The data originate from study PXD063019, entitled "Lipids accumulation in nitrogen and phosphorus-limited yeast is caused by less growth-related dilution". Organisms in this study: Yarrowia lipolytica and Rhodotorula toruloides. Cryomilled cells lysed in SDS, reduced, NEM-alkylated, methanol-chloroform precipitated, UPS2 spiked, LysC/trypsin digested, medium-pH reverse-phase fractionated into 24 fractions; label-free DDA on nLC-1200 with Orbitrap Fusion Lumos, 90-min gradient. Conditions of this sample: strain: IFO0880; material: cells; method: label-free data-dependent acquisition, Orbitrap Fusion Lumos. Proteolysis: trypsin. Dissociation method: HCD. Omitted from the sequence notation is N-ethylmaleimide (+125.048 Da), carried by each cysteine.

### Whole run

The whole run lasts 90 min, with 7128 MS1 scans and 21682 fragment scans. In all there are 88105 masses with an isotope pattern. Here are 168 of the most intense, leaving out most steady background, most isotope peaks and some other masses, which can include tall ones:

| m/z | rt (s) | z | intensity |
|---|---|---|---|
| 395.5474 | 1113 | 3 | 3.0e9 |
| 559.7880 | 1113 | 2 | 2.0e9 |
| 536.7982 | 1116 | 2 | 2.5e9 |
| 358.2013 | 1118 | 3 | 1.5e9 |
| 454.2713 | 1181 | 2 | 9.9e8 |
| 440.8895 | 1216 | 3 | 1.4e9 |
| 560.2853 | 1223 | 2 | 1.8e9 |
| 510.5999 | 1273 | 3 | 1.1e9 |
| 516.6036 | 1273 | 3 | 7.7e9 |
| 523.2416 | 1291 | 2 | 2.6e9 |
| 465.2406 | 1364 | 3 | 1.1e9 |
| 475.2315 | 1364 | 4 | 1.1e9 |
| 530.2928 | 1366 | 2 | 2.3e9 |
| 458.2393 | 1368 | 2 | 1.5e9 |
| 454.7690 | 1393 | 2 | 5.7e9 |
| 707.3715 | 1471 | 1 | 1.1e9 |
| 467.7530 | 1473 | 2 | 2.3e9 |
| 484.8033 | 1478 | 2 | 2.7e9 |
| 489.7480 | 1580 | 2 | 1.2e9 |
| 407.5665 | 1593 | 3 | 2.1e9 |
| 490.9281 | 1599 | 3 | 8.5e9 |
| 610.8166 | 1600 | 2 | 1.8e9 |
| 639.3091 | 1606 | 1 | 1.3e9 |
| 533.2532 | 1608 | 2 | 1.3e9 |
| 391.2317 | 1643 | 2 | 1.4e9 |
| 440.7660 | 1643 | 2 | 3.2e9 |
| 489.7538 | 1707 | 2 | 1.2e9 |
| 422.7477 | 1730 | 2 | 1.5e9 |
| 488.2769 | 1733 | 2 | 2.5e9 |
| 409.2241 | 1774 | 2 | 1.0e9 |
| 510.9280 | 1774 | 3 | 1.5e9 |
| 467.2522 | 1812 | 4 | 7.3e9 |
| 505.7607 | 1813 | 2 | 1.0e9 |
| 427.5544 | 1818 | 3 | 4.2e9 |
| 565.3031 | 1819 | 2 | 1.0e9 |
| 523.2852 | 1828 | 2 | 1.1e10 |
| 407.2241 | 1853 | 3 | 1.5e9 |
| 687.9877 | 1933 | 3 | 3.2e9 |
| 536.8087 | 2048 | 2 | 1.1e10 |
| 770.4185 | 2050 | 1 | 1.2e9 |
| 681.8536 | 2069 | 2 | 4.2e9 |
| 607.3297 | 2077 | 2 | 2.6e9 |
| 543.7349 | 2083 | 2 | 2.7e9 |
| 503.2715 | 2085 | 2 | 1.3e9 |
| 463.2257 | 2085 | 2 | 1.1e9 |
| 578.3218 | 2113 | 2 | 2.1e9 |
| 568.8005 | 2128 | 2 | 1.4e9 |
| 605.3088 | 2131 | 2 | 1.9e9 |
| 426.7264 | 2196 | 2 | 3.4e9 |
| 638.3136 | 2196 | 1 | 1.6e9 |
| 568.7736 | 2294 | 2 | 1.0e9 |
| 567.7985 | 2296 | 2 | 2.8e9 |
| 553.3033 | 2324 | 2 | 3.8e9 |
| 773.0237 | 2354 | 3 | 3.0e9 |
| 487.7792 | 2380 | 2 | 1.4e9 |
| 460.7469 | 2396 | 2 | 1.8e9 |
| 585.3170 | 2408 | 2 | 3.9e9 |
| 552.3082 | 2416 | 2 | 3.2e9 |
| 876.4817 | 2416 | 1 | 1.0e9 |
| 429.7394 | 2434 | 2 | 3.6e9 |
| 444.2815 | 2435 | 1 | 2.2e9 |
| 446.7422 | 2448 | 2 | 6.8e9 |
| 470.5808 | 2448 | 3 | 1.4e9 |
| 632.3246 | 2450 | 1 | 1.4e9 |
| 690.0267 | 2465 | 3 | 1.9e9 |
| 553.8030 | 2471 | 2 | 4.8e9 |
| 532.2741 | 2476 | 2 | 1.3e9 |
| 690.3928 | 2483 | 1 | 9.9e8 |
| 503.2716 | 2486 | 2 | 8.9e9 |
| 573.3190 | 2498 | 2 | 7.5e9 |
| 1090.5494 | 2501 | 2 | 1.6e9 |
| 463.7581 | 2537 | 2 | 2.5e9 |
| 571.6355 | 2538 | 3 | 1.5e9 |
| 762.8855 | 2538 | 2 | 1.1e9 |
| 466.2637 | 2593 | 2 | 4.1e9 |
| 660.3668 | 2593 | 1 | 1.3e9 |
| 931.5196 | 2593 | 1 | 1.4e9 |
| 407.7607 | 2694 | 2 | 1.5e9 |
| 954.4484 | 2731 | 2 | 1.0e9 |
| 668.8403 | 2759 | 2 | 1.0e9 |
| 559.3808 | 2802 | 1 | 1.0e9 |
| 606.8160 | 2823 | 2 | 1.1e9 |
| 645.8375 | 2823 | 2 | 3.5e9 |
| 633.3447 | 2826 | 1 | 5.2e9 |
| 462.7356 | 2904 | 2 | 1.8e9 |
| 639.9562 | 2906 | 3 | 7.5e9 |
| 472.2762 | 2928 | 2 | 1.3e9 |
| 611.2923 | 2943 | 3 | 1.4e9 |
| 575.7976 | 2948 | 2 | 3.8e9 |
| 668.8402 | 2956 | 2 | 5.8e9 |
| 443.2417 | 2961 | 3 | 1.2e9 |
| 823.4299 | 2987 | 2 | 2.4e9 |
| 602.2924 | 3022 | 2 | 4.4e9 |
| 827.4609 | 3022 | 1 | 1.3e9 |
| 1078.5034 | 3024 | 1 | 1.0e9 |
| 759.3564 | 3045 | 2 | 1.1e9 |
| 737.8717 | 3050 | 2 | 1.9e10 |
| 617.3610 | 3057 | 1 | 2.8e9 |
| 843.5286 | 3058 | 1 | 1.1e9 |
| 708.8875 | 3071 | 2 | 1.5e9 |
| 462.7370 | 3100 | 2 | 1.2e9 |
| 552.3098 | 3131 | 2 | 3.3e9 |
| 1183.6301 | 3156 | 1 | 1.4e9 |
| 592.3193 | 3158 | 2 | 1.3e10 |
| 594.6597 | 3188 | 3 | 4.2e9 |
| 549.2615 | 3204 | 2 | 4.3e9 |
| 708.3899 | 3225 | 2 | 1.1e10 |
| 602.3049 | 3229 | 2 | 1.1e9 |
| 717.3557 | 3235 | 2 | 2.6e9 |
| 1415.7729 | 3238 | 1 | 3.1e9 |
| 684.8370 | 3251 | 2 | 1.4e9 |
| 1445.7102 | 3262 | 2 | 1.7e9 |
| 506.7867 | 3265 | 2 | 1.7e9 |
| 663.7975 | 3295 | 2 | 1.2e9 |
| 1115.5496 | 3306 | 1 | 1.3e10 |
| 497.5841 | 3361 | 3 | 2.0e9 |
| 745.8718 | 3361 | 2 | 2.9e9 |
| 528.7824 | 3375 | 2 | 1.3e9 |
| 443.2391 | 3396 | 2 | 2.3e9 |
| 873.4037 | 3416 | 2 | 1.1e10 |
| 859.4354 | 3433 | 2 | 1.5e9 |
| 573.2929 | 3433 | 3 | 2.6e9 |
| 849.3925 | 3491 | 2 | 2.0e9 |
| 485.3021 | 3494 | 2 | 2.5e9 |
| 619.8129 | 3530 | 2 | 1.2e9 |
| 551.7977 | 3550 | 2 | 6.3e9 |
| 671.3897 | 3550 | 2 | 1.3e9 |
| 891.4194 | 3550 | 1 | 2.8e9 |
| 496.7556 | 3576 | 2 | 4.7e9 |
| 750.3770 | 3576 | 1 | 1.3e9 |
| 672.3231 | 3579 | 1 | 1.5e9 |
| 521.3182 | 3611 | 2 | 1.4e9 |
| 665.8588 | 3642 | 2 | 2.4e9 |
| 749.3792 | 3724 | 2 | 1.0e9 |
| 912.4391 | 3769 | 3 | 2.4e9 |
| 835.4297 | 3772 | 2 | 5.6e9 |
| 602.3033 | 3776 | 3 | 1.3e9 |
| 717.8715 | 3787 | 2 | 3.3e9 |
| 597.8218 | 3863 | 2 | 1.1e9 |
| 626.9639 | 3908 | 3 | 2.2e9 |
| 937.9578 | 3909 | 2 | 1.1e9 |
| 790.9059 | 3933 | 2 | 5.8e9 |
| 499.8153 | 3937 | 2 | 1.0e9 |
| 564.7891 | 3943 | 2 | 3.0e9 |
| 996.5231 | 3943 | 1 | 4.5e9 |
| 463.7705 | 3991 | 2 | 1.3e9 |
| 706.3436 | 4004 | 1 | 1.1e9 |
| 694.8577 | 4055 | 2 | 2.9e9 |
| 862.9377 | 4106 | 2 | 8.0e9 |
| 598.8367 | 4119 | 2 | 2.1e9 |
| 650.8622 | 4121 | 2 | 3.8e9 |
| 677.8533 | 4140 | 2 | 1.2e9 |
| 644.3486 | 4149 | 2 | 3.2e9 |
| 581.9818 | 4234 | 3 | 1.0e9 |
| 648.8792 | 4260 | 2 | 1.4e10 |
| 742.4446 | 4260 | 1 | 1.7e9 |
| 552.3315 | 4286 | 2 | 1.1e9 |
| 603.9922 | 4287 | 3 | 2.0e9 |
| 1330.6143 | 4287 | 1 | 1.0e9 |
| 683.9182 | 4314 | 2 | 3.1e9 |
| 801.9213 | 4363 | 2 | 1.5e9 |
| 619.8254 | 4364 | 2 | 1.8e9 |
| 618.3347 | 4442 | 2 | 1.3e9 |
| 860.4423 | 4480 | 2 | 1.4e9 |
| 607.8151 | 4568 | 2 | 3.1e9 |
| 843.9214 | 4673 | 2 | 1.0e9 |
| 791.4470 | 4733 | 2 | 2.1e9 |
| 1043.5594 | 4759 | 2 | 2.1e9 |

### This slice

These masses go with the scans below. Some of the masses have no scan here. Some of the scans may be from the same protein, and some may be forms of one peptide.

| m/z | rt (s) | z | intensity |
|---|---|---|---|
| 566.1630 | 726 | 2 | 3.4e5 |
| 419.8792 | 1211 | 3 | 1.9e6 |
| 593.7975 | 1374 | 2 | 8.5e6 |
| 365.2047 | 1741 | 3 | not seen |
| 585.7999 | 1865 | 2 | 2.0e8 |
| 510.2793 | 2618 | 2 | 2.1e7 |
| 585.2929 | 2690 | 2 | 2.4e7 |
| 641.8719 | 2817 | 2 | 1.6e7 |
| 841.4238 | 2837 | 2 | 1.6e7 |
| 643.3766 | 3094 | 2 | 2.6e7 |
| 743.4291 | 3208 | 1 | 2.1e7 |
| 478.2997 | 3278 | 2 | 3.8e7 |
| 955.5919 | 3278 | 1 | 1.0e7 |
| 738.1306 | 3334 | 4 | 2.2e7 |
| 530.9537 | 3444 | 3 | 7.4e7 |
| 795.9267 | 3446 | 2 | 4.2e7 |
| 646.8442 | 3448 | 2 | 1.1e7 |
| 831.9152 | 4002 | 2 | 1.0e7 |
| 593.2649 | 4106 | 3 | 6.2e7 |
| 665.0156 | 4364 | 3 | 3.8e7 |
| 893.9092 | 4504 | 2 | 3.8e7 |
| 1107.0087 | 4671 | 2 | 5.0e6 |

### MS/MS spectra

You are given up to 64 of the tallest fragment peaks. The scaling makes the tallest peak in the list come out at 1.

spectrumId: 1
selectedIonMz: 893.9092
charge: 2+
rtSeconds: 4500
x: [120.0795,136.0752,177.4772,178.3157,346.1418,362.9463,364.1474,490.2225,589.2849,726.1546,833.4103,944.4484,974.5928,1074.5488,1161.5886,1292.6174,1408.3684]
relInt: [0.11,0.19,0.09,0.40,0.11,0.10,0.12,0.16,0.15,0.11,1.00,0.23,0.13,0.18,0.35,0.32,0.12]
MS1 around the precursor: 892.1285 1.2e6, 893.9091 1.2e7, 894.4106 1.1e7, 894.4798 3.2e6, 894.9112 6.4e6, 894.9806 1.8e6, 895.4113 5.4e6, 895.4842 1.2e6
Top hit: EAYMMSLQPFVDNNK
How sure: 99%
Identified fragments: 490.2225 = y4, 589.2849 = y5, 833.4103 = y7, 1074.5488 = y9, 1161.5886 = y10, 1292.6174 = y11, 364.1474 = b3, 944.4484 = y8-NH3, 346.1418 = b3-H2O, 120.0795 = F immonium, 136.0752 = Y immonium

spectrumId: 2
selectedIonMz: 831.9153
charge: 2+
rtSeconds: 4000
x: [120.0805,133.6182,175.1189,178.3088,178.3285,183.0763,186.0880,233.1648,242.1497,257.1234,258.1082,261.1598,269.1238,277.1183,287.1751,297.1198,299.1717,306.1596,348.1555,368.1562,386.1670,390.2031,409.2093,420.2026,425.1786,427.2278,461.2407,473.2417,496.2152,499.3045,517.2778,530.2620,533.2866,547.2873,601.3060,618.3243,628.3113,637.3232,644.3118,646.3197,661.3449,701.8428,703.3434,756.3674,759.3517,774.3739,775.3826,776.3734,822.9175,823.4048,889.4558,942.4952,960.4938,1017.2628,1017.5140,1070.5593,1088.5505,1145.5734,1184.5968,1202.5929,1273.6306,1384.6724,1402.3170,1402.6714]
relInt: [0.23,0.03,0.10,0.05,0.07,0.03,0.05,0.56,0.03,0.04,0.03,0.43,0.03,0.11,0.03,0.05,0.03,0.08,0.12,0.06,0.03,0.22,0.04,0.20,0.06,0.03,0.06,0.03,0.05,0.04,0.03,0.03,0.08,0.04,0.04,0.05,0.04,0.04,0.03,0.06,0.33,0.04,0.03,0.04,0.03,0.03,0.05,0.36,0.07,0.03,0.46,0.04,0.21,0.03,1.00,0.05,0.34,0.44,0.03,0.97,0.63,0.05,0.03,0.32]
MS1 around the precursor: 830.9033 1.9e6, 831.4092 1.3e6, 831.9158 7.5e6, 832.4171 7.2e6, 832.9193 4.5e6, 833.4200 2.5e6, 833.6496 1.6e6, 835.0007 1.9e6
Top hit: LFEAGGAGALDQINMR
How sure: 99%
Identified fragments: 175.1189 = y1, 306.1596 = y2, 420.2026 = y3, 533.2866 = y4, 661.3449 = y5, 776.3734 = y6, 889.4558 = y7, 960.4938 = y8, 1017.5140 = y9, 1088.5505 = y10, 1145.5734 = y11, 1202.5929 = y12, 1273.6306 = y13, 637.3232 = y13++, 1402.6714 = y14, 701.8428 = y14++, 775.3826 = y15++, 261.1598 = b2, 390.2031 = b3, 461.2407 = b4, 646.3197 = b7, 703.3434 = b8, 774.3739 = b9, 759.3517 = y6-NH3, 1384.6724 = y14-H2O, 628.3113 = b7-H2O, 756.3674 = b9-H2O, 233.1648 = a2, 618.3243 = a7, 822.9175 = prec-H2O++, 823.4048 = prec-NH3++, 186.0880 = int AGG, 242.1497 = int QI, 257.1234 = int AGGA, 258.1082 = int EAG, 277.1183 = int FE, 348.1555 = int FEA, 120.0805 = F immonium

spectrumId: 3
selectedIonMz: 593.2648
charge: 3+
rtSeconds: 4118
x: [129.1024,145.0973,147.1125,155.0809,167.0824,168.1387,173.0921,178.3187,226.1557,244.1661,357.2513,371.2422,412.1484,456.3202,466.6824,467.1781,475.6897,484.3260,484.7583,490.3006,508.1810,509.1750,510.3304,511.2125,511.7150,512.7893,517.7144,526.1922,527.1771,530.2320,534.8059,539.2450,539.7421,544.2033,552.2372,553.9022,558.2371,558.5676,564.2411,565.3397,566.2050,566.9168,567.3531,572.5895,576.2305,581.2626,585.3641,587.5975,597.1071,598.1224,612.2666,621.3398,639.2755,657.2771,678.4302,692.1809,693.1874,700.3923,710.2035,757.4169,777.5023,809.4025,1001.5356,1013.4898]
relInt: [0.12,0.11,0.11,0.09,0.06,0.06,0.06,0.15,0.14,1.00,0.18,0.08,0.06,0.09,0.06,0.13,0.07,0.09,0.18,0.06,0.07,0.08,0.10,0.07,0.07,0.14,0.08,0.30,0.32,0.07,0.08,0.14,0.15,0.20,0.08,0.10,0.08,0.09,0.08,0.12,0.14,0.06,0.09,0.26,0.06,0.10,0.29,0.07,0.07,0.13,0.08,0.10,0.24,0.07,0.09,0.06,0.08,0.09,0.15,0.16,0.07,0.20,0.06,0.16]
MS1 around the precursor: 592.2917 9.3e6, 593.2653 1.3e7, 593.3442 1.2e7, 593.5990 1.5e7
Top hit: unassigned

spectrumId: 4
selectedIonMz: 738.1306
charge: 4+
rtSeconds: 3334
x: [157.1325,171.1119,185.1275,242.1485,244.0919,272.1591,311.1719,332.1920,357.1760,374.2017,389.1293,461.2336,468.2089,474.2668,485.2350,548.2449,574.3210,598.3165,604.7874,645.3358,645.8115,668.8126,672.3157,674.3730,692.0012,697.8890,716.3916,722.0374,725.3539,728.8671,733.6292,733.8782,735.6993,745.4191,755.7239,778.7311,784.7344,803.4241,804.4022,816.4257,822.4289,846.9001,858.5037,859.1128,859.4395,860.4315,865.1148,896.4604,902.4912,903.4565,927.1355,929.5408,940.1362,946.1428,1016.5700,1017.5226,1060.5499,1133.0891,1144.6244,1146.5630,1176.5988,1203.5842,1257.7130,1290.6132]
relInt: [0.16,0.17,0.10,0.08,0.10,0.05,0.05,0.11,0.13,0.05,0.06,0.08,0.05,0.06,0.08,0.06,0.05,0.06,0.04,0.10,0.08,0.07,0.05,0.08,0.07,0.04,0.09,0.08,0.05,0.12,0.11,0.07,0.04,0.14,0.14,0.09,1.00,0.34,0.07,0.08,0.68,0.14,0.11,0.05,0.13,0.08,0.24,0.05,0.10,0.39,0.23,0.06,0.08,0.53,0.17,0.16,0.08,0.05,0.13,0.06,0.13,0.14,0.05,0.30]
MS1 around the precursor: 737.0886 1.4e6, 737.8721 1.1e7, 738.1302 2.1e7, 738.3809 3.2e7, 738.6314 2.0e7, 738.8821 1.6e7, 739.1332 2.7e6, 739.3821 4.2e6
Top hit: LGADQISTSERPQGN(+0.98)HIQSALATVAAGQK
How sure: 55%
Also possible: LGADQISTSERPQ(+0.98)GNHIQSALATVAAGQK (prob. 35%)
Identified fragments for the first candidate: 332.1920 = y3, 474.2668 = y5, 745.4191 = y8, 858.5037 = y9, 929.5408 = y10, 1016.5700 = y11, 1144.6244 = y12, 1257.7130 = y13, 697.8890 = y14++, 722.0374 = y21+++, 1133.0891 = y22++, 755.7239 = y22+++, 1176.5988 = y23++, 784.7344 = y23+++, 822.4289 = y24+++, 865.1148 = y25+++, 927.1355 = y27+++, 946.1428 = y28+++, 171.1119 = b2, 242.1485 = b3, 357.1760 = b4, 485.2350 = b5, 598.3165 = b6, 846.9001 = b16++, 735.6993 = b21+++, 468.2089 = b5-NH3, 733.6292 = prec-H2O++++, 733.8782 = prec-NH3++++, 157.1325 = int AL-CO, 185.1275 = int AL, 244.0919 = int DQ, 272.1591 = int SAL

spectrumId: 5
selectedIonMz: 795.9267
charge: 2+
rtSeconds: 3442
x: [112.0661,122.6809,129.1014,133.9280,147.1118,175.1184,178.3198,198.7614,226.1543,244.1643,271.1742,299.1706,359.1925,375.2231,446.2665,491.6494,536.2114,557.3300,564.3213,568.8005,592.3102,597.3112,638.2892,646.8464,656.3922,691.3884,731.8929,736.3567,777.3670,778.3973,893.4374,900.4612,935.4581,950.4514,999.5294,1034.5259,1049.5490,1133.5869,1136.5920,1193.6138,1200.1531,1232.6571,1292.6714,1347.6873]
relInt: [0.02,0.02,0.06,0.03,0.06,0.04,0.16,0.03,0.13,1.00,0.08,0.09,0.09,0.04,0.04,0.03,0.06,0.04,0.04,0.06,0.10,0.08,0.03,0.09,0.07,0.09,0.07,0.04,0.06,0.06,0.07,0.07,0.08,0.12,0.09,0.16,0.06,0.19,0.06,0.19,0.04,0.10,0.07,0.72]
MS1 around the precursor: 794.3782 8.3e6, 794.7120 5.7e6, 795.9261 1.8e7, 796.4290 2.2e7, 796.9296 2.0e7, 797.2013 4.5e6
Top hit: GAGLVGHVEDVVVDPK
How sure: 99%
Identified fragments: 147.1118 = y1, 244.1643 = y2, 359.1925 = y3, 557.3300 = y5, 656.3922 = y6, 900.4612 = y8, 999.5294 = y9, 1136.5920 = y10, 568.8005 = y10++, 1193.6138 = y11, 597.3112 = y11++, 1292.6714 = y12, 646.8464 = y12++, 731.8929 = y14++, 299.1706 = b4, 592.3102 = b7, 691.3884 = b8, 935.4581 = b10, 1034.5259 = b11, 1133.5869 = b12, 1232.6571 = b13, 1347.6873 = b14, 129.1014 = y1-H2O, 226.1543 = y2-H2O, 271.1742 = a4, 564.3213 = a7

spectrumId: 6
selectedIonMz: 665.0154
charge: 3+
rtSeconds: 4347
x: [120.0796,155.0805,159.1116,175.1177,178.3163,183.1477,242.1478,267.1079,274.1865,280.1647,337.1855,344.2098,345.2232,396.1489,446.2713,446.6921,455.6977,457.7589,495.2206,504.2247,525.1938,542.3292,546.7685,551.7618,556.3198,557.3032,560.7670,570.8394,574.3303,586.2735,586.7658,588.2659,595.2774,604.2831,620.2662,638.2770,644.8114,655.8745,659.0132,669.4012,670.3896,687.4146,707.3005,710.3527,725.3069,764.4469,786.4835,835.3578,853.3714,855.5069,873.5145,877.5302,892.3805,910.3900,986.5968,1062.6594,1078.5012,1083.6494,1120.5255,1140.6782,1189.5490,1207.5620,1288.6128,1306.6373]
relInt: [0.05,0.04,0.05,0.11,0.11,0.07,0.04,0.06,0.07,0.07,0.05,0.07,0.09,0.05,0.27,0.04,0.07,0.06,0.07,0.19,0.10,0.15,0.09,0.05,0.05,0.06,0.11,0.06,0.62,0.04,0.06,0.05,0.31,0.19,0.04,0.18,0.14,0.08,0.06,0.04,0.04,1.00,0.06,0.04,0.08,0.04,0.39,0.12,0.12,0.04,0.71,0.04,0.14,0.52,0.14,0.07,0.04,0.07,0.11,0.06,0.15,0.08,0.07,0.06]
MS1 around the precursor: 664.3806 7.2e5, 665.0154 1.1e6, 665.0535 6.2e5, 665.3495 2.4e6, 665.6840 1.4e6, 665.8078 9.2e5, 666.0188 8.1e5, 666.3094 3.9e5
Top hit: EEHEISQGPLSVLQTAVR
How sure: 99%
Identified fragments: 175.1177 = y1, 274.1865 = y2, 345.2232 = y3, 446.2713 = y4, 574.3303 = y5, 687.4146 = y6, 344.2098 = y6++, 786.4835 = y7, 873.5145 = y8, 986.5968 = y9, 1083.6494 = y10, 542.3292 = y10++, 1140.6782 = y11, 570.8394 = y11++, 396.1489 = b3, 525.1938 = b4, 638.2770 = b5, 725.3069 = b6, 853.3714 = b7, 910.3900 = b8, 455.6977 = b8++, 504.2247 = b9++, 1120.5255 = b10, 560.7670 = b10++, 1207.5620 = b11, 604.2831 = b11++, 1306.6373 = b12, 710.3527 = b13++, 556.3198 = y5-H2O, 557.3032 = y5-NH3, 669.4012 = y6-H2O, 670.3896 = y6-NH3, 855.5069 = y8-H2O, 620.2662 = b5-H2O, 707.3005 = b6-H2O, 835.3578 = b7-H2O, 892.3805 = b8-H2O, 446.6921 = b8-H2O++, 495.2206 = b9-H2O++, 551.7618 = b10-H2O++, 1189.5490 = b11-H2O, 595.2774 = b11-H2O++, 1288.6128 = b12-H2O, 644.8114 = b12-H2O++, 659.0132 = prec-H2O+++, 155.0805 = int GP, 242.1478 = int LQ, 267.1079 = int EH

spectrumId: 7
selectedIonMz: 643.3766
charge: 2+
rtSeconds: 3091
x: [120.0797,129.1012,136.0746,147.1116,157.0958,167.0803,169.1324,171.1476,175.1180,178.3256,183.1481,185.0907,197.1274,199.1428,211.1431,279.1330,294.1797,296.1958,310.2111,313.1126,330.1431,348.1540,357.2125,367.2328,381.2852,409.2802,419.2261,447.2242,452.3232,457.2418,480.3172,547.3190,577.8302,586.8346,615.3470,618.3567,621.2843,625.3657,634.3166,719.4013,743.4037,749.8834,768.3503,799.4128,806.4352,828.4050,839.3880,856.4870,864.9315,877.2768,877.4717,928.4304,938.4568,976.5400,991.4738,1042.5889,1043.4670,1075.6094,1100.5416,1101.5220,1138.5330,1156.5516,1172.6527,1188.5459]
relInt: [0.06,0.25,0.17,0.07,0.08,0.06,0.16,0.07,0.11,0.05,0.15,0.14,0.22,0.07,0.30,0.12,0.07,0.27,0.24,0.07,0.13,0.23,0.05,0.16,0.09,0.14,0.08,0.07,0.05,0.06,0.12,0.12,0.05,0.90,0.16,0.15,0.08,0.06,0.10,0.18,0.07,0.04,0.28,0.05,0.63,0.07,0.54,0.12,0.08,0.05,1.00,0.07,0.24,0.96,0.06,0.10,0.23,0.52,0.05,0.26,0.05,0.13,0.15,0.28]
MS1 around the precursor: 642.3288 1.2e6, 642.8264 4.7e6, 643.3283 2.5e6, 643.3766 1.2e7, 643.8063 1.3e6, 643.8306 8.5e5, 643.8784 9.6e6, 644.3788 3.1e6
Top hit: IPVVASTASATLR
How sure: 99%
Identified fragments: 175.1180 = y1, 547.3190 = y5, 618.3567 = y6, 719.4013 = y7, 806.4352 = y8, 877.4717 = y9, 976.5400 = y10, 1075.6094 = y11, 1172.6527 = y12, 586.8346 = y12++, 211.1431 = b2, 310.2111 = b3, 409.2802 = b4, 480.3172 = b5, 577.8302 = y12-H2O++, 183.1481 = a2, 381.2852 = a4, 452.3232 = a5, 169.1324 = int PV-CO, 171.1476 = int VV-CO, 197.1274 = int PV, 199.1428 = int VV, 296.1958 = int PVV, 357.2125 = int VVAS, 367.2328 = int PVVA

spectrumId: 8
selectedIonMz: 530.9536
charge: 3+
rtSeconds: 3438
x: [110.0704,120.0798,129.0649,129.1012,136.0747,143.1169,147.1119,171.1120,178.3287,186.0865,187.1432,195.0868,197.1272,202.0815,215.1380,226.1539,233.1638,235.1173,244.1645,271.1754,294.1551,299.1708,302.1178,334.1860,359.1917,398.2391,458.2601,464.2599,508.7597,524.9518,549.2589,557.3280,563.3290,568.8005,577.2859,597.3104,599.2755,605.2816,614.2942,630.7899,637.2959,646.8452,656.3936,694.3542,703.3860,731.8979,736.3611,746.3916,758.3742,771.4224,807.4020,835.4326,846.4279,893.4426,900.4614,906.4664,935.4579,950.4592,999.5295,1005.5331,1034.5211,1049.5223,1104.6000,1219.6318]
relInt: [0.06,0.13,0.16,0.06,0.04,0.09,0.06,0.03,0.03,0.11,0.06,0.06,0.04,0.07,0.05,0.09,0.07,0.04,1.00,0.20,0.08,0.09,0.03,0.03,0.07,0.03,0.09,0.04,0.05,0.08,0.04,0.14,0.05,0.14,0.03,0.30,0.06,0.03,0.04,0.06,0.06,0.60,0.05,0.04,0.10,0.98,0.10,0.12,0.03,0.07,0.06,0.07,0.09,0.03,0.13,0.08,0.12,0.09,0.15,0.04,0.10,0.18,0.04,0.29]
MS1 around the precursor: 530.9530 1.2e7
The same neutral mass as scan 5, in a different charge state and at about the same time. The peaks in common include scan 5's y5, y6, y8, y9, y10++, y11++, y12++ and y14++.
Top hit: GAGLVGHVEDVVVDPK
How sure: 99%
Identified fragments: 147.1119 = y1, 244.1645 = y2, 359.1917 = y3, 458.2601 = y4, 557.3280 = y5, 656.3936 = y6, 771.4224 = y7, 900.4614 = y8, 999.5295 = y9, 568.8005 = y10++, 597.3104 = y11++, 646.8452 = y12++, 703.3860 = y13++, 731.8979 = y14++, 129.0649 = b2, 186.0865 = b3, 299.1708 = b4, 398.2391 = b5, 935.4579 = b10, 1034.5211 = b11, 129.1012 = y1-H2O, 226.1539 = y2-H2O, 508.7597 = b11-H2O++, 271.1754 = a4, 524.9518 = prec-H2O+++, 143.1169 = int GL-CO, 171.1120 = int GL, 195.0868 = int GH, 294.1551 = int VGH, 110.0704 = H immonium

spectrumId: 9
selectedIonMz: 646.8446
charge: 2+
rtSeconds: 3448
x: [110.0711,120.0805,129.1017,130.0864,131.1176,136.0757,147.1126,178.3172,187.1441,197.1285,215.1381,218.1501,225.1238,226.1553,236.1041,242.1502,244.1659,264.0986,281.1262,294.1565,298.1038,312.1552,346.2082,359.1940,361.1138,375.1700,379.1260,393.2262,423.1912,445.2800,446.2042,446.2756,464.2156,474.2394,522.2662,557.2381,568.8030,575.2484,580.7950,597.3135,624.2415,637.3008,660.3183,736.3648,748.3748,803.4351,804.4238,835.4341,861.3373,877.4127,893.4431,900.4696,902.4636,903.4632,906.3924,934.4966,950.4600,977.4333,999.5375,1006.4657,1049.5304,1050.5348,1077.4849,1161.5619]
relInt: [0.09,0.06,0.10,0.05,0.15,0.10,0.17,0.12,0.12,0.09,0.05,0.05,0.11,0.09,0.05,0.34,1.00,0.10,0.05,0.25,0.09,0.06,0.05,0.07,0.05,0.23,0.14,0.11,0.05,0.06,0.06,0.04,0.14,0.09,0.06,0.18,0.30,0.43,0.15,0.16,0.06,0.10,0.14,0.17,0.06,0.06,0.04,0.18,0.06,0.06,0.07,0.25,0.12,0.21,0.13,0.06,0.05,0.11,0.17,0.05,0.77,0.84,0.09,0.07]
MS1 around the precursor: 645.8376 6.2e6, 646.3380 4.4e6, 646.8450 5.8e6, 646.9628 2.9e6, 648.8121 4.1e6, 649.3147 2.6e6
Relative to scan 5, this peptide measures about 298.16 Da lighter. The two peak together, so the shorter may have broken off the longer in the ion source. The peaks in common include scan 5's y1, y2, y3, y8, y9, y10++ and y11++. Moved by the same mass: that scan's b8 to 393.2262 (b4 here), b10 to 637.3008 (b6 here), b11 to 736.3648 (b7 here), b12 to 835.4341 (b8 here), b13 to 934.4966 (b9 here).
Top hit: VGHVEDVVVDPK
How sure: 99%
Identified fragments: 147.1126 = y1, 244.1659 = y2, 359.1940 = y3, 900.4696 = y8, 999.5375 = y9, 568.8030 = y10++, 597.3135 = y11++, 294.1565 = b3, 393.2262 = b4, 522.2662 = b5, 637.3008 = b6, 736.3648 = b7, 835.4341 = b8, 934.4966 = b9, 1049.5304 = b10, 130.0864 = y1-NH3, 226.1553 = y2-H2O, 129.1017 = a2, 312.1552 = int VDP, 110.0711 = H immonium, 1050.5348 = b10 13C

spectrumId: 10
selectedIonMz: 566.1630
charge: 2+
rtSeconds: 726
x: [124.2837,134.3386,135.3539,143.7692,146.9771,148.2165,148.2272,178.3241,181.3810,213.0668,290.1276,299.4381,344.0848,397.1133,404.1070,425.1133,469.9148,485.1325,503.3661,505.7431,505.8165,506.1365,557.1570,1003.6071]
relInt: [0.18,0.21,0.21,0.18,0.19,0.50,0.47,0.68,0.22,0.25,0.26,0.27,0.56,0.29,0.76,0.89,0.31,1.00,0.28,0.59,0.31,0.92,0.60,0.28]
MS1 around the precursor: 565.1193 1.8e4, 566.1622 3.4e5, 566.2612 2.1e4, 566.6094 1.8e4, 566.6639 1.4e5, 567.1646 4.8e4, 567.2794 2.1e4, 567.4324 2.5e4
Top hit: none found

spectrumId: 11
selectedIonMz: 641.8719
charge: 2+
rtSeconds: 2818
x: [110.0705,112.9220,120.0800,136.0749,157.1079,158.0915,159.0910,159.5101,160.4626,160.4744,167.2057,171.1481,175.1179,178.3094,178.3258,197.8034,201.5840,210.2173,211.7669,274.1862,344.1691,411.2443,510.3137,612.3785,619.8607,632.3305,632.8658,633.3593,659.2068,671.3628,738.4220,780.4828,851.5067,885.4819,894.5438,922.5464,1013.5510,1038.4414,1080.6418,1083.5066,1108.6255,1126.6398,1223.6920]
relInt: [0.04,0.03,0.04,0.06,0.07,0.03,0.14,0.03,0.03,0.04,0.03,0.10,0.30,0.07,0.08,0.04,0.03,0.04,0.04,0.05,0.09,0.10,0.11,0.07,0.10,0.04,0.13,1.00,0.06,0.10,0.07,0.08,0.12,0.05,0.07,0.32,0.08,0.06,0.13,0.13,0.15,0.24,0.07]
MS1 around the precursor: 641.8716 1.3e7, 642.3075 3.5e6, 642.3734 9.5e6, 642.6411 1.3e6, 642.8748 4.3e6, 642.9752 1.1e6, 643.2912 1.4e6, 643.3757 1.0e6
Top hit: RLQTLPAAAWR
How sure: 99%
Identified fragments: 175.1179 = y1, 671.3628 = y6, 885.4819 = y8, 1013.5510 = y9, 1126.6398 = y10, 612.3785 = b5, 780.4828 = b7, 851.5067 = b8, 922.5464 = b9, 1108.6255 = b10, 157.1079 = y1-H2O, 158.0915 = y1-NH3, 344.1691 = y2-NH3, 632.8658 = prec-H2O++, 633.3593 = prec-NH3++, 159.0910 = W immonium

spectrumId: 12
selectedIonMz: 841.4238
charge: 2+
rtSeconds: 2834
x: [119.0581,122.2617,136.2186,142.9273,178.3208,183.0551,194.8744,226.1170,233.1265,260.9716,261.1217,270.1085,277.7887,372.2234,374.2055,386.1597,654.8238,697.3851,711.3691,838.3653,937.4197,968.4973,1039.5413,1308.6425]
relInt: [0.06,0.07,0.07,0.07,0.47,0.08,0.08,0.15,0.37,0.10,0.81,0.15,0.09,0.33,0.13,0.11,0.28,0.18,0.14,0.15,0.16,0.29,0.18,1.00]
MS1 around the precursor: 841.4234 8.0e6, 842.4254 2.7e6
Top hit: PYLPGDAPSSPEVPQK
How sure: 90%
Identified fragments: 372.2234 = y3, 697.3851 = y6, 968.4973 = y9, 1039.5413 = y10, 1308.6425 = y13, 654.8238 = y13++, 711.3691 = y14++, 261.1217 = b2, 374.2055 = b3, 233.1265 = a2, 226.1170 = int PQ, 270.1085 = int PGD

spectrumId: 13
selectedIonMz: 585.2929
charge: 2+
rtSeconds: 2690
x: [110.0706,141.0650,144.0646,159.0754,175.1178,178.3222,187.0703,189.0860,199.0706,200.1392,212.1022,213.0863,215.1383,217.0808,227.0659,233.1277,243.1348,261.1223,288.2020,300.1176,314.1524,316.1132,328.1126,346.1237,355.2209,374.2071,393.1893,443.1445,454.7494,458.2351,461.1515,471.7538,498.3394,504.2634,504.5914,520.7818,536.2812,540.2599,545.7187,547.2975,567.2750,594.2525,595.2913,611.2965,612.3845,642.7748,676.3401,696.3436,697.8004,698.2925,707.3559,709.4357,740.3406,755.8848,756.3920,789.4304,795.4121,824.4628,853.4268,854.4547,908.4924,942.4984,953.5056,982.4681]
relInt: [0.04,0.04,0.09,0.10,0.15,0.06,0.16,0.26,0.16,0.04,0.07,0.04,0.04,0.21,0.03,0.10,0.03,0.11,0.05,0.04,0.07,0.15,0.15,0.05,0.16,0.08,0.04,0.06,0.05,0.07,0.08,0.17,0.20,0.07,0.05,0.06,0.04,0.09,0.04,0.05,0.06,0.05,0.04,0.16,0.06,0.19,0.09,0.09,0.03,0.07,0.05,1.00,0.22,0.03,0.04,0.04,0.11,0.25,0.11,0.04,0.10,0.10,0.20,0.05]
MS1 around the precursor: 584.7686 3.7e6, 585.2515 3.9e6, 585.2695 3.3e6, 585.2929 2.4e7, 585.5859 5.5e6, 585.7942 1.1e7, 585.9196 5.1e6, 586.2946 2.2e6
Top hit: DTEDPNPLIR
How sure: 99%
Identified fragments: 175.1178 = y1, 288.2020 = y2, 498.3394 = y4, 612.3845 = y5, 709.4357 = y6, 355.2209 = y6++, 824.4628 = y7, 953.5056 = y8, 217.0808 = b2, 346.1237 = b3, 461.1515 = b4, 199.0706 = b2-H2O, 328.1126 = b3-H2O, 443.1445 = b4-H2O, 189.0860 = a2, 212.1022 = int PN, 213.0863 = int DP

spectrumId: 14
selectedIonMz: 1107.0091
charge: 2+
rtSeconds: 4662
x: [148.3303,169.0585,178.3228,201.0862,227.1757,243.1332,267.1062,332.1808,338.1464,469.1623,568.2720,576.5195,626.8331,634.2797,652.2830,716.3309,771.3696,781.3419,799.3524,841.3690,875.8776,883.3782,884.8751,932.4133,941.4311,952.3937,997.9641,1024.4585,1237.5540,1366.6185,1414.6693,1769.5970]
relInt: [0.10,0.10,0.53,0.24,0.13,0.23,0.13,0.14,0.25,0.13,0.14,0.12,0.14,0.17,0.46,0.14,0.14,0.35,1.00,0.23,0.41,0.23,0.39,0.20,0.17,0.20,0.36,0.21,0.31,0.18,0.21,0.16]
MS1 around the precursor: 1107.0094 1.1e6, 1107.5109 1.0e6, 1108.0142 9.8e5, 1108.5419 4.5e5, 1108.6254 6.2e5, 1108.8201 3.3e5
Top hit: EHAWQFPQGGVEGEESLIEA
How sure: 50%
Also possible: EHAWQFPQGGVEGEESLLEA (prob. 50%)
Identified fragments for the first candidate: 332.1808 = y3, 1414.6693 = y14, 267.1062 = b2, 338.1464 = b3, 652.2830 = b5, 799.3524 = b6, 1024.4585 = b8, 1237.5540 = b11, 1366.6185 = b12, 841.3690 = b15++, 884.8751 = b16++, 941.4311 = b17++, 997.9641 = b18++, 201.0862 = y2-H2O, 634.2797 = b5-H2O, 781.3419 = b6-H2O, 875.8776 = b16-H2O++, 932.4133 = b17-H2O++, 227.1757 = int LI, 243.1332 = int IE, 568.2720 = int PQGGVE

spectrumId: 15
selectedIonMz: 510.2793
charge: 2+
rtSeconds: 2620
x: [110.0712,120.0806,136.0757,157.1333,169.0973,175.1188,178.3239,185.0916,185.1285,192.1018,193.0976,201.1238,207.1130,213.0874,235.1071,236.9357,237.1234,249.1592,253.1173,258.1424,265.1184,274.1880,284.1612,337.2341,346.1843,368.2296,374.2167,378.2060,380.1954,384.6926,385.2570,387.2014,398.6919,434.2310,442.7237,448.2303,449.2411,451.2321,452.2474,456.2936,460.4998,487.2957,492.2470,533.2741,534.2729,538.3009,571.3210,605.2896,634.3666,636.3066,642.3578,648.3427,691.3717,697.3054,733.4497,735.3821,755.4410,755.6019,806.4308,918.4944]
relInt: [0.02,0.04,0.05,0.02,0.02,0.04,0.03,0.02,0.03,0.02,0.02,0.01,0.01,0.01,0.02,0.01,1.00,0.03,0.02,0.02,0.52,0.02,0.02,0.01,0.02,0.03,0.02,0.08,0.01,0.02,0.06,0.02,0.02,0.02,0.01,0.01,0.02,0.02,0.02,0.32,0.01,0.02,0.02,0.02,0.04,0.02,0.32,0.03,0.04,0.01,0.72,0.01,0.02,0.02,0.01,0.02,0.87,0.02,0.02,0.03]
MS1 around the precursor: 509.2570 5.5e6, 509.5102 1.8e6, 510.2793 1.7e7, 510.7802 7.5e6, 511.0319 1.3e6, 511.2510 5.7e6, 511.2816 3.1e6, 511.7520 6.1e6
Top hit: TYIADAPLR
How sure: 99%
Identified fragments: 175.1188 = y1, 385.2570 = y3, 456.2936 = y4, 571.3210 = y5, 642.3578 = y6, 755.4410 = y7, 265.1184 = b2, 378.2060 = b3, 449.2411 = b4, 368.2296 = y3-NH3, 237.1234 = a2, 157.1333 = int IA-CO, 169.0973 = int AP, 185.1285 = int IA, 136.0757 = Y immonium

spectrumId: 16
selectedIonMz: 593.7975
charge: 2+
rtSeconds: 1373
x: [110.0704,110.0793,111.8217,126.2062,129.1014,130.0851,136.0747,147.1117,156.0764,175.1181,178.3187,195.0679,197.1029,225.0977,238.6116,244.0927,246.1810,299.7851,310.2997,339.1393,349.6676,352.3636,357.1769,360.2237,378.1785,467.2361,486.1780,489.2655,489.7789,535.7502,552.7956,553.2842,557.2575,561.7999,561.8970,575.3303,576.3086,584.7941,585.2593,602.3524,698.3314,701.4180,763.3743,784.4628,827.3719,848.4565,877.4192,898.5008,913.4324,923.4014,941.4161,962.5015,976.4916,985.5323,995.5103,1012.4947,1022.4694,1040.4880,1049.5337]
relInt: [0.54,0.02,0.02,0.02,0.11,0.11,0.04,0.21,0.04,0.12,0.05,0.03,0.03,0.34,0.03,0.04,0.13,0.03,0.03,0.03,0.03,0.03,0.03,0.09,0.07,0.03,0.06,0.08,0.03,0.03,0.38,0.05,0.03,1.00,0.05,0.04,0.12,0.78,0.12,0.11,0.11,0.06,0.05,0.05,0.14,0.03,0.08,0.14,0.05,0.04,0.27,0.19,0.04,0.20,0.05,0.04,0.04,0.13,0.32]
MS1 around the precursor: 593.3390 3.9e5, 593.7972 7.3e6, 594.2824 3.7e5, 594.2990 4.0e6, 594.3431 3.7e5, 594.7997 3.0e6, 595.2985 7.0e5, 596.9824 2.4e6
Top hit: HSNM(+15.99)VLENVK
How sure: 99%
Identified fragments: 147.1117 = y1, 246.1810 = y2, 360.2237 = y3, 489.2655 = y4, 602.3524 = y5, 701.4180 = y6, 848.4565 = y7, 962.5015 = y8, 1049.5337 = y9, 225.0977 = b2, 339.1393 = b3, 486.1780 = b4, 698.3314 = b6, 349.6676 = b6++, 827.3719 = b7, 941.4161 = b8, 1040.4880 = b9, 129.1014 = y1-H2O, 130.0851 = y1-NH3, 898.5008 = y8-CH4SO, 985.5323 = y9-CH4SO, 763.3743 = b7-CH4SO, 877.4192 = b8-CH4SO, 923.4014 = b8-H2O, 976.4916 = b9-CH4SO, 1022.4694 = b9-H2O, 197.1029 = a2, 1012.4947 = a9, 561.7999 = prec-CH4SO++, 584.7941 = prec-H2O++, 244.0927 = int EN, 357.1769 = int LEN, 110.0704 = H immonium

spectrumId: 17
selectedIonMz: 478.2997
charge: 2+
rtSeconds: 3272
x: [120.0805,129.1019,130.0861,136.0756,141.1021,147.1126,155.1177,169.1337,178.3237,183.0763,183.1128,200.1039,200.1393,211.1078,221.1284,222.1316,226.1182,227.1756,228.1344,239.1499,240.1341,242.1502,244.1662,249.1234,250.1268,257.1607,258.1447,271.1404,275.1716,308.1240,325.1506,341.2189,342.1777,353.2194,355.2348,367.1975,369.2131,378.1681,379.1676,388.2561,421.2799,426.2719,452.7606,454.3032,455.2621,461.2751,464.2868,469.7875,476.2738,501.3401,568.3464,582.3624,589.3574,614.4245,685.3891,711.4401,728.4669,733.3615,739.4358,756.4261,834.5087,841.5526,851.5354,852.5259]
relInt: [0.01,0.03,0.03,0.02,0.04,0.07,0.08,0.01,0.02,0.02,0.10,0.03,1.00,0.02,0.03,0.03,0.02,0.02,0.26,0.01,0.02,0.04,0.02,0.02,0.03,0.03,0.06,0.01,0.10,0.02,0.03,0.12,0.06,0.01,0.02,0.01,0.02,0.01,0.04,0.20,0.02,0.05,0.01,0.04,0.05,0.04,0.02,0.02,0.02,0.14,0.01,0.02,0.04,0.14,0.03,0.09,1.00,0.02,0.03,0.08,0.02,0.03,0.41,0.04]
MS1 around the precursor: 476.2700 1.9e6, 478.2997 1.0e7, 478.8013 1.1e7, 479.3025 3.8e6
Top hit: NINLILQK
How sure: 99%
Identified fragments: 147.1126 = y1, 275.1716 = y2, 388.2561 = y3, 501.3401 = y4, 614.4245 = y5, 728.4669 = y6, 841.5526 = y7, 421.2799 = y7++, 228.1344 = b2, 342.1777 = b3, 455.2621 = b4, 568.3464 = b5, 129.1019 = y1-H2O, 130.0861 = y1-NH3, 257.1607 = y2-H2O, 258.1447 = y2-NH3, 711.4401 = y6-NH3, 211.1078 = b2-NH3, 325.1506 = b3-NH3, 200.1393 = a2, 469.7875 = prec-NH3++, 227.1756 = int LI, 242.1502 = int LQ, 341.2189 = int INL, 355.2348 = int ILQ, 454.3032 = int INLI

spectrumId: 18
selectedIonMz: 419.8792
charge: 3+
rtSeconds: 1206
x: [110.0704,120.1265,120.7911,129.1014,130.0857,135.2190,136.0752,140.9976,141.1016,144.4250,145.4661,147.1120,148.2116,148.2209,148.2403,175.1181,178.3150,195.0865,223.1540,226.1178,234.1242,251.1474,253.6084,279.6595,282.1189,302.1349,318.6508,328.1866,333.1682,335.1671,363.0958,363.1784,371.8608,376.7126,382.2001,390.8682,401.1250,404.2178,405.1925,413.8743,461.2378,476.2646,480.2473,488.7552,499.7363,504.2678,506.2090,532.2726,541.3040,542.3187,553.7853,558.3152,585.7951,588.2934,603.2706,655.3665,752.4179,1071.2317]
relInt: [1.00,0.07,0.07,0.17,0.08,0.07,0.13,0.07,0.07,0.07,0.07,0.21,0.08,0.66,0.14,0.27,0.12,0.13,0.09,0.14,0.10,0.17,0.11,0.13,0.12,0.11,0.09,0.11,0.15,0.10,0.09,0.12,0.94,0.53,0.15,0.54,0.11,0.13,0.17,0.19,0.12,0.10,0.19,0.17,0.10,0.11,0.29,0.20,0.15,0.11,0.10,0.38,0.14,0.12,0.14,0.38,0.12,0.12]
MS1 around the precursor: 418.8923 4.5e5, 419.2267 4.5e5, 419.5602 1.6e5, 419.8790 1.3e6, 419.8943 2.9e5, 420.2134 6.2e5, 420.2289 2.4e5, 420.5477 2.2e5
Top hit: SGHH(+15.99)APPHFVR
How sure: 75%
Identified fragments: 175.1181 = y1, 558.3152 = y4, 279.6595 = y4++, 655.3665 = y5, 328.1866 = y5++, 752.4179 = y6, 376.7126 = y6++, 488.7552 = y8++, 371.8608 = y9+++, 585.7951 = y10++, 390.8682 = y10+++, 282.1189 = b3, 506.2090 = b5, 253.6084 = b5++, 302.1349 = b6++, 480.2473 = y8-NH3++, 413.8743 = prec-H2O+++, 195.0865 = int GH, 110.0704 = H immonium

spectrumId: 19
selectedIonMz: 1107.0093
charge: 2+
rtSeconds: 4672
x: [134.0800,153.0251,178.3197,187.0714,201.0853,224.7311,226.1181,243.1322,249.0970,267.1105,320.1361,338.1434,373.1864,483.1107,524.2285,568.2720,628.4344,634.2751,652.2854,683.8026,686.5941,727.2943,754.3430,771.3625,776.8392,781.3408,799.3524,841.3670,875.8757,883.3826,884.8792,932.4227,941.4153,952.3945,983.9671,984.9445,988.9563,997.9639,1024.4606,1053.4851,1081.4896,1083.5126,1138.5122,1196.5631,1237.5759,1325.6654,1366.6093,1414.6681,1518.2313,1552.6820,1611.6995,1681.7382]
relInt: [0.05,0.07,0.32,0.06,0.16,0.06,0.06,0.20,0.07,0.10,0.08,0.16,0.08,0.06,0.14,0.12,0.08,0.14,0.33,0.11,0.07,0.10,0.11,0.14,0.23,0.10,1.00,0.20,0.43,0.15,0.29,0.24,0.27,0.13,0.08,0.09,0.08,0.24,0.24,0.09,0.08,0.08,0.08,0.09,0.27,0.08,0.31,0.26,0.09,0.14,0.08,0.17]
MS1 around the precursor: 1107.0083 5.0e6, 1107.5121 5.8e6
Top hit: EHAWQFPQGGVEGEESLIEA
How sure: 50%
Also possible: EHAWQFPQGGVEGEESLLEA (prob. 50%)
Identified fragments for the first candidate: 1414.6681 = y14, 267.1105 = b2, 338.1434 = b3, 524.2285 = b4, 652.2854 = b5, 799.3524 = b6, 1024.4606 = b8, 1081.4896 = b9, 1138.5122 = b10, 1237.5759 = b11, 1366.6093 = b12, 683.8026 = b12++, 1552.6820 = b14, 776.8392 = b14++, 1681.7382 = b15, 841.3670 = b15++, 884.8792 = b16++, 941.4153 = b17++, 997.9639 = b18++, 201.0853 = y2-H2O, 249.0970 = b2-H2O, 320.1361 = b3-H2O, 634.2751 = b5-H2O, 781.3408 = b6-H2O, 875.8757 = b16-H2O++, 932.4227 = b17-H2O++, 988.9563 = b18-H2O++, 1053.4851 = b19-H2O++, 771.3625 = a6, 187.0714 = int EG, 226.1181 = int PQ, 243.1322 = int IE, 373.1864 = int QFP, 568.2720 = int PQGGVE

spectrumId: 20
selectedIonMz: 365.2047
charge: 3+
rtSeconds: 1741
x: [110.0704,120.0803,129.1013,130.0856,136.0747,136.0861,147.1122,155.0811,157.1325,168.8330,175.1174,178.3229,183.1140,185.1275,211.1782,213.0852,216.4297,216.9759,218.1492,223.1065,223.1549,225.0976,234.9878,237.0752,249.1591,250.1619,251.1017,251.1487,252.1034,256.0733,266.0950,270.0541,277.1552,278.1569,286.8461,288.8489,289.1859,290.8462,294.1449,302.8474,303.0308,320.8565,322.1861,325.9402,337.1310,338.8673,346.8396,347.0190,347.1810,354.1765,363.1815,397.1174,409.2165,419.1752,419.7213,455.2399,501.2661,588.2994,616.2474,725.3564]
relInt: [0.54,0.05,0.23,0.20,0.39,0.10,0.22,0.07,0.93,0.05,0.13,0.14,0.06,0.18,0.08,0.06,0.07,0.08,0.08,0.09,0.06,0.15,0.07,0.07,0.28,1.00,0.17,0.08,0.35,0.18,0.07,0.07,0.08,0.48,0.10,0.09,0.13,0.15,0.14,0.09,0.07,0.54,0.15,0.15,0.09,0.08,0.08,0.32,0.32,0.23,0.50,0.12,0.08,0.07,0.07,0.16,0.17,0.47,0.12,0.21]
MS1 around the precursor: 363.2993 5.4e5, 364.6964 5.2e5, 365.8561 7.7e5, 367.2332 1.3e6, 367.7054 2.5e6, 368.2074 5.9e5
Top hit: ALALHSPDAAK
How sure: 99%
Identified fragments: 147.1122 = y1, 218.1492 = y2, 289.1859 = y3, 501.2661 = y5, 588.2994 = y6, 725.3564 = y7, 363.1815 = y7++, 419.7213 = y8++, 455.2399 = y9++, 185.1275 = b2, 129.1013 = y1-H2O, 130.0856 = y1-NH3, 354.1765 = y7-H2O++, 157.1325 = a2, 322.1861 = int ALH, 409.2165 = int ALHS, 110.0704 = H immonium

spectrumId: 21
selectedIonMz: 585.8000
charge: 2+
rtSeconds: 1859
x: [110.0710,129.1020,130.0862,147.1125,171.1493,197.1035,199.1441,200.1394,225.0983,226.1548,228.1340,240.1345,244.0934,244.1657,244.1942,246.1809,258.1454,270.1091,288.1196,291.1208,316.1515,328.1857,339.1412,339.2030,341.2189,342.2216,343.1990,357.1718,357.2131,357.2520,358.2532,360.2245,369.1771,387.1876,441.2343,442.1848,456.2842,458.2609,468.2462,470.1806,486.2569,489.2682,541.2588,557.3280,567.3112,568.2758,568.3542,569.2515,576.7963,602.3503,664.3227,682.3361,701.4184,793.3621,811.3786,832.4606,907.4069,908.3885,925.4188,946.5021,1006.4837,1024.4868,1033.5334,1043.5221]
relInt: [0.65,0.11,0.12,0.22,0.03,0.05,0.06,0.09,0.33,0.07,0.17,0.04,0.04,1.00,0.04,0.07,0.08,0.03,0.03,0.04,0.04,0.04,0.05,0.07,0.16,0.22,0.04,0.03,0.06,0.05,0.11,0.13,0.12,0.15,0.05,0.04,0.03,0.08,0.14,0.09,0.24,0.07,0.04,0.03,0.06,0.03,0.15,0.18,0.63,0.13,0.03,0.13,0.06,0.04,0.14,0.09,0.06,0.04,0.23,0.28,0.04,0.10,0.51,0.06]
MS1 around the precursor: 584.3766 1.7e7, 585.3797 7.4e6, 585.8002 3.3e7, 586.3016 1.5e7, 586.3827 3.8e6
Compared with scan 16, this peptide measures about 16.00 Da lighter. Recurring here: scan 16's b2, b3, y1, y2, y3, y4, y5 and y6. Shifted by that mass: scan 16's b4 to 470.1806, b6 to 682.3361, b7 to 811.3786, b8 to 925.4188, b9 to 1024.4868.
Top hit: HSNMVLENVK
How sure: 99%
Identified fragments: 147.1125 = y1, 246.1809 = y2, 360.2245 = y3, 489.2682 = y4, 602.3503 = y5, 701.4184 = y6, 832.4606 = y7, 946.5021 = y8, 1033.5334 = y9, 225.0983 = b2, 339.1412 = b3, 470.1806 = b4, 569.2515 = b5, 682.3361 = b6, 811.3786 = b7, 925.4188 = b8, 1024.4868 = b9, 129.1020 = y1-H2O, 130.0862 = y1-NH3, 343.1990 = y3-NH3, 664.3227 = b6-H2O, 793.3621 = b7-H2O, 907.4069 = b8-H2O, 908.3885 = b8-NH3, 1006.4837 = b9-H2O, 197.1035 = a2, 442.1848 = a4, 541.2588 = a5, 576.7963 = prec-H2O++, 244.0934 = int EN, 110.0710 = H immonium

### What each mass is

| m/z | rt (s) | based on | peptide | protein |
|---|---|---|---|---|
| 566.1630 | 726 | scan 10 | unlabelled | - |
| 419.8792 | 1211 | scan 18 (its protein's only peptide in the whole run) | SGHH(+15.99)APPHFVR (uncertain) | Putative WD-repeat protein (A0A0K3CKL5), if the peptide is right (rests on one peptide) |
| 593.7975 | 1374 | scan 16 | HSNM(+15.99)VLENVK | Small nuclear ribonucleoprotein Sm D2 (A0A061BHK0) |
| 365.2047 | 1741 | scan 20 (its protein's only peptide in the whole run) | ALALHSPDAAK | Iron-containing alcohol dehydrogenase (A0A2T0AFU9) (rests on one peptide) |
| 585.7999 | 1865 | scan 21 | HSNMVLENVK | Small nuclear ribonucleoprotein Sm D2 (A0A061BHK0) |
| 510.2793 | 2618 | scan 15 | TYIADAPLR | RHTO0S20e02102g1_1 (A0A061BFQ1) |
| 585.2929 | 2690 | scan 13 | DTEDPNPLIR | AP complex subunit beta (A0A0K3CP35) |
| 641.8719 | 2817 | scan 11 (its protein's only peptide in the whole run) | RLQTLPAAAWR | Acetyl-coenzyme A transporter 1 (A0A2S9ZYD1) (rests on one peptide) |
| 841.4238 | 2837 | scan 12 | PYLPGDAPSSPEVPQK | RHTO0S20e02102g1_1 (A0A061BFQ1) |
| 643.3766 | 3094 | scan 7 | IPVVASTASATLR | RHTO0S20e02102g1_1 (A0A061BFQ1) |
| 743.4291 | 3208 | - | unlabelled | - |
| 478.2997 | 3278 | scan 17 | NINLILQK | AP complex subunit beta (A0A0K3CP35) |
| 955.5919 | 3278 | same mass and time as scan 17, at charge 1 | NINLILQK | AP complex subunit beta (A0A0K3CP35) |
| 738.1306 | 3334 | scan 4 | LGADQISTSERPQGN(+0.98)HIQSALATVAAGQK (site uncertain) | AP complex subunit beta (A0A0K3CP35) |
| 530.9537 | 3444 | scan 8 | GAGLVGHVEDVVVDPK | Glucosamine 6-phosphate N-acetyltransferase (A0A0K3CE61) |
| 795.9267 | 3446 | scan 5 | GAGLVGHVEDVVVDPK | Glucosamine 6-phosphate N-acetyltransferase (A0A0K3CE61) |
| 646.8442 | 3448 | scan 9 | VGHVEDVVVDPK | Glucosamine 6-phosphate N-acetyltransferase (A0A0K3CE61) |
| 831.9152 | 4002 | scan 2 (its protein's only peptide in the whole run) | LFEAGGAGALDQINMR | ATP-dependent DNA helicase CHL1 (A0A061BA60) (rests on one peptide) |
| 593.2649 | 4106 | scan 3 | unlabelled | - |
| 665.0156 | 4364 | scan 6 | EEHEISQGPLSVLQTAVR | Small nuclear ribonucleoprotein Sm D2 (A0A061BHK0) |
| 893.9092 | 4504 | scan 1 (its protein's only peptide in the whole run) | EAYMMSLQPFVDNNK | BY PROTMAP: gi|472583864|gb|EMS21480.1| Ras GTPase-activating protein [Rhodosporidium toruloides NP11] gi|647403649|emb|CDR49740.1| RHTO0S31e00562g1_1 [Rhodosporidium toruloides] (A0A0K3CRN1) (rests on one peptide) |
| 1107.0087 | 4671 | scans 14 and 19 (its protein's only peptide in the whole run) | EHAWQFPQGGVEGEESLIEA (I or L uncertain) | Large ribosomal subunit protein mL46 (A0A511KRX3) (rests on one peptide) |

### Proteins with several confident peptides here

- Scans 4, 13 and 17: 3 peptides of AP complex subunit beta (FGENESH: predicted gene_13.143, A0A0K3CP35). These scans cover residues 94-103, 304-311 and 586-614 of its 709 residues.
- Scans 5, 8 and 9: 2 peptides of Glucosamine 6-phosphate N-acetyltransferase (FGENESH: predicted gene_2.496, A0A0K3CE61). These scans cover residues 104-119 of its 174 residues.
- Scans 6, 16 and 21: 2 peptides of Small nuclear ribonucleoprotein Sm D2 (FGENESH: predicted gene_2.609, A0A061BHK0). These scans cover residues 24-41 and 66-75 of its 113 residues.
- Scans 7, 12 and 15: 3 peptides of RHTO0S20e02102g1_1 (RHTO0S_20e02102g, A0A061BFQ1). These scans cover residues 160-172, 229-244 and 1823-1831 of its 1993 residues.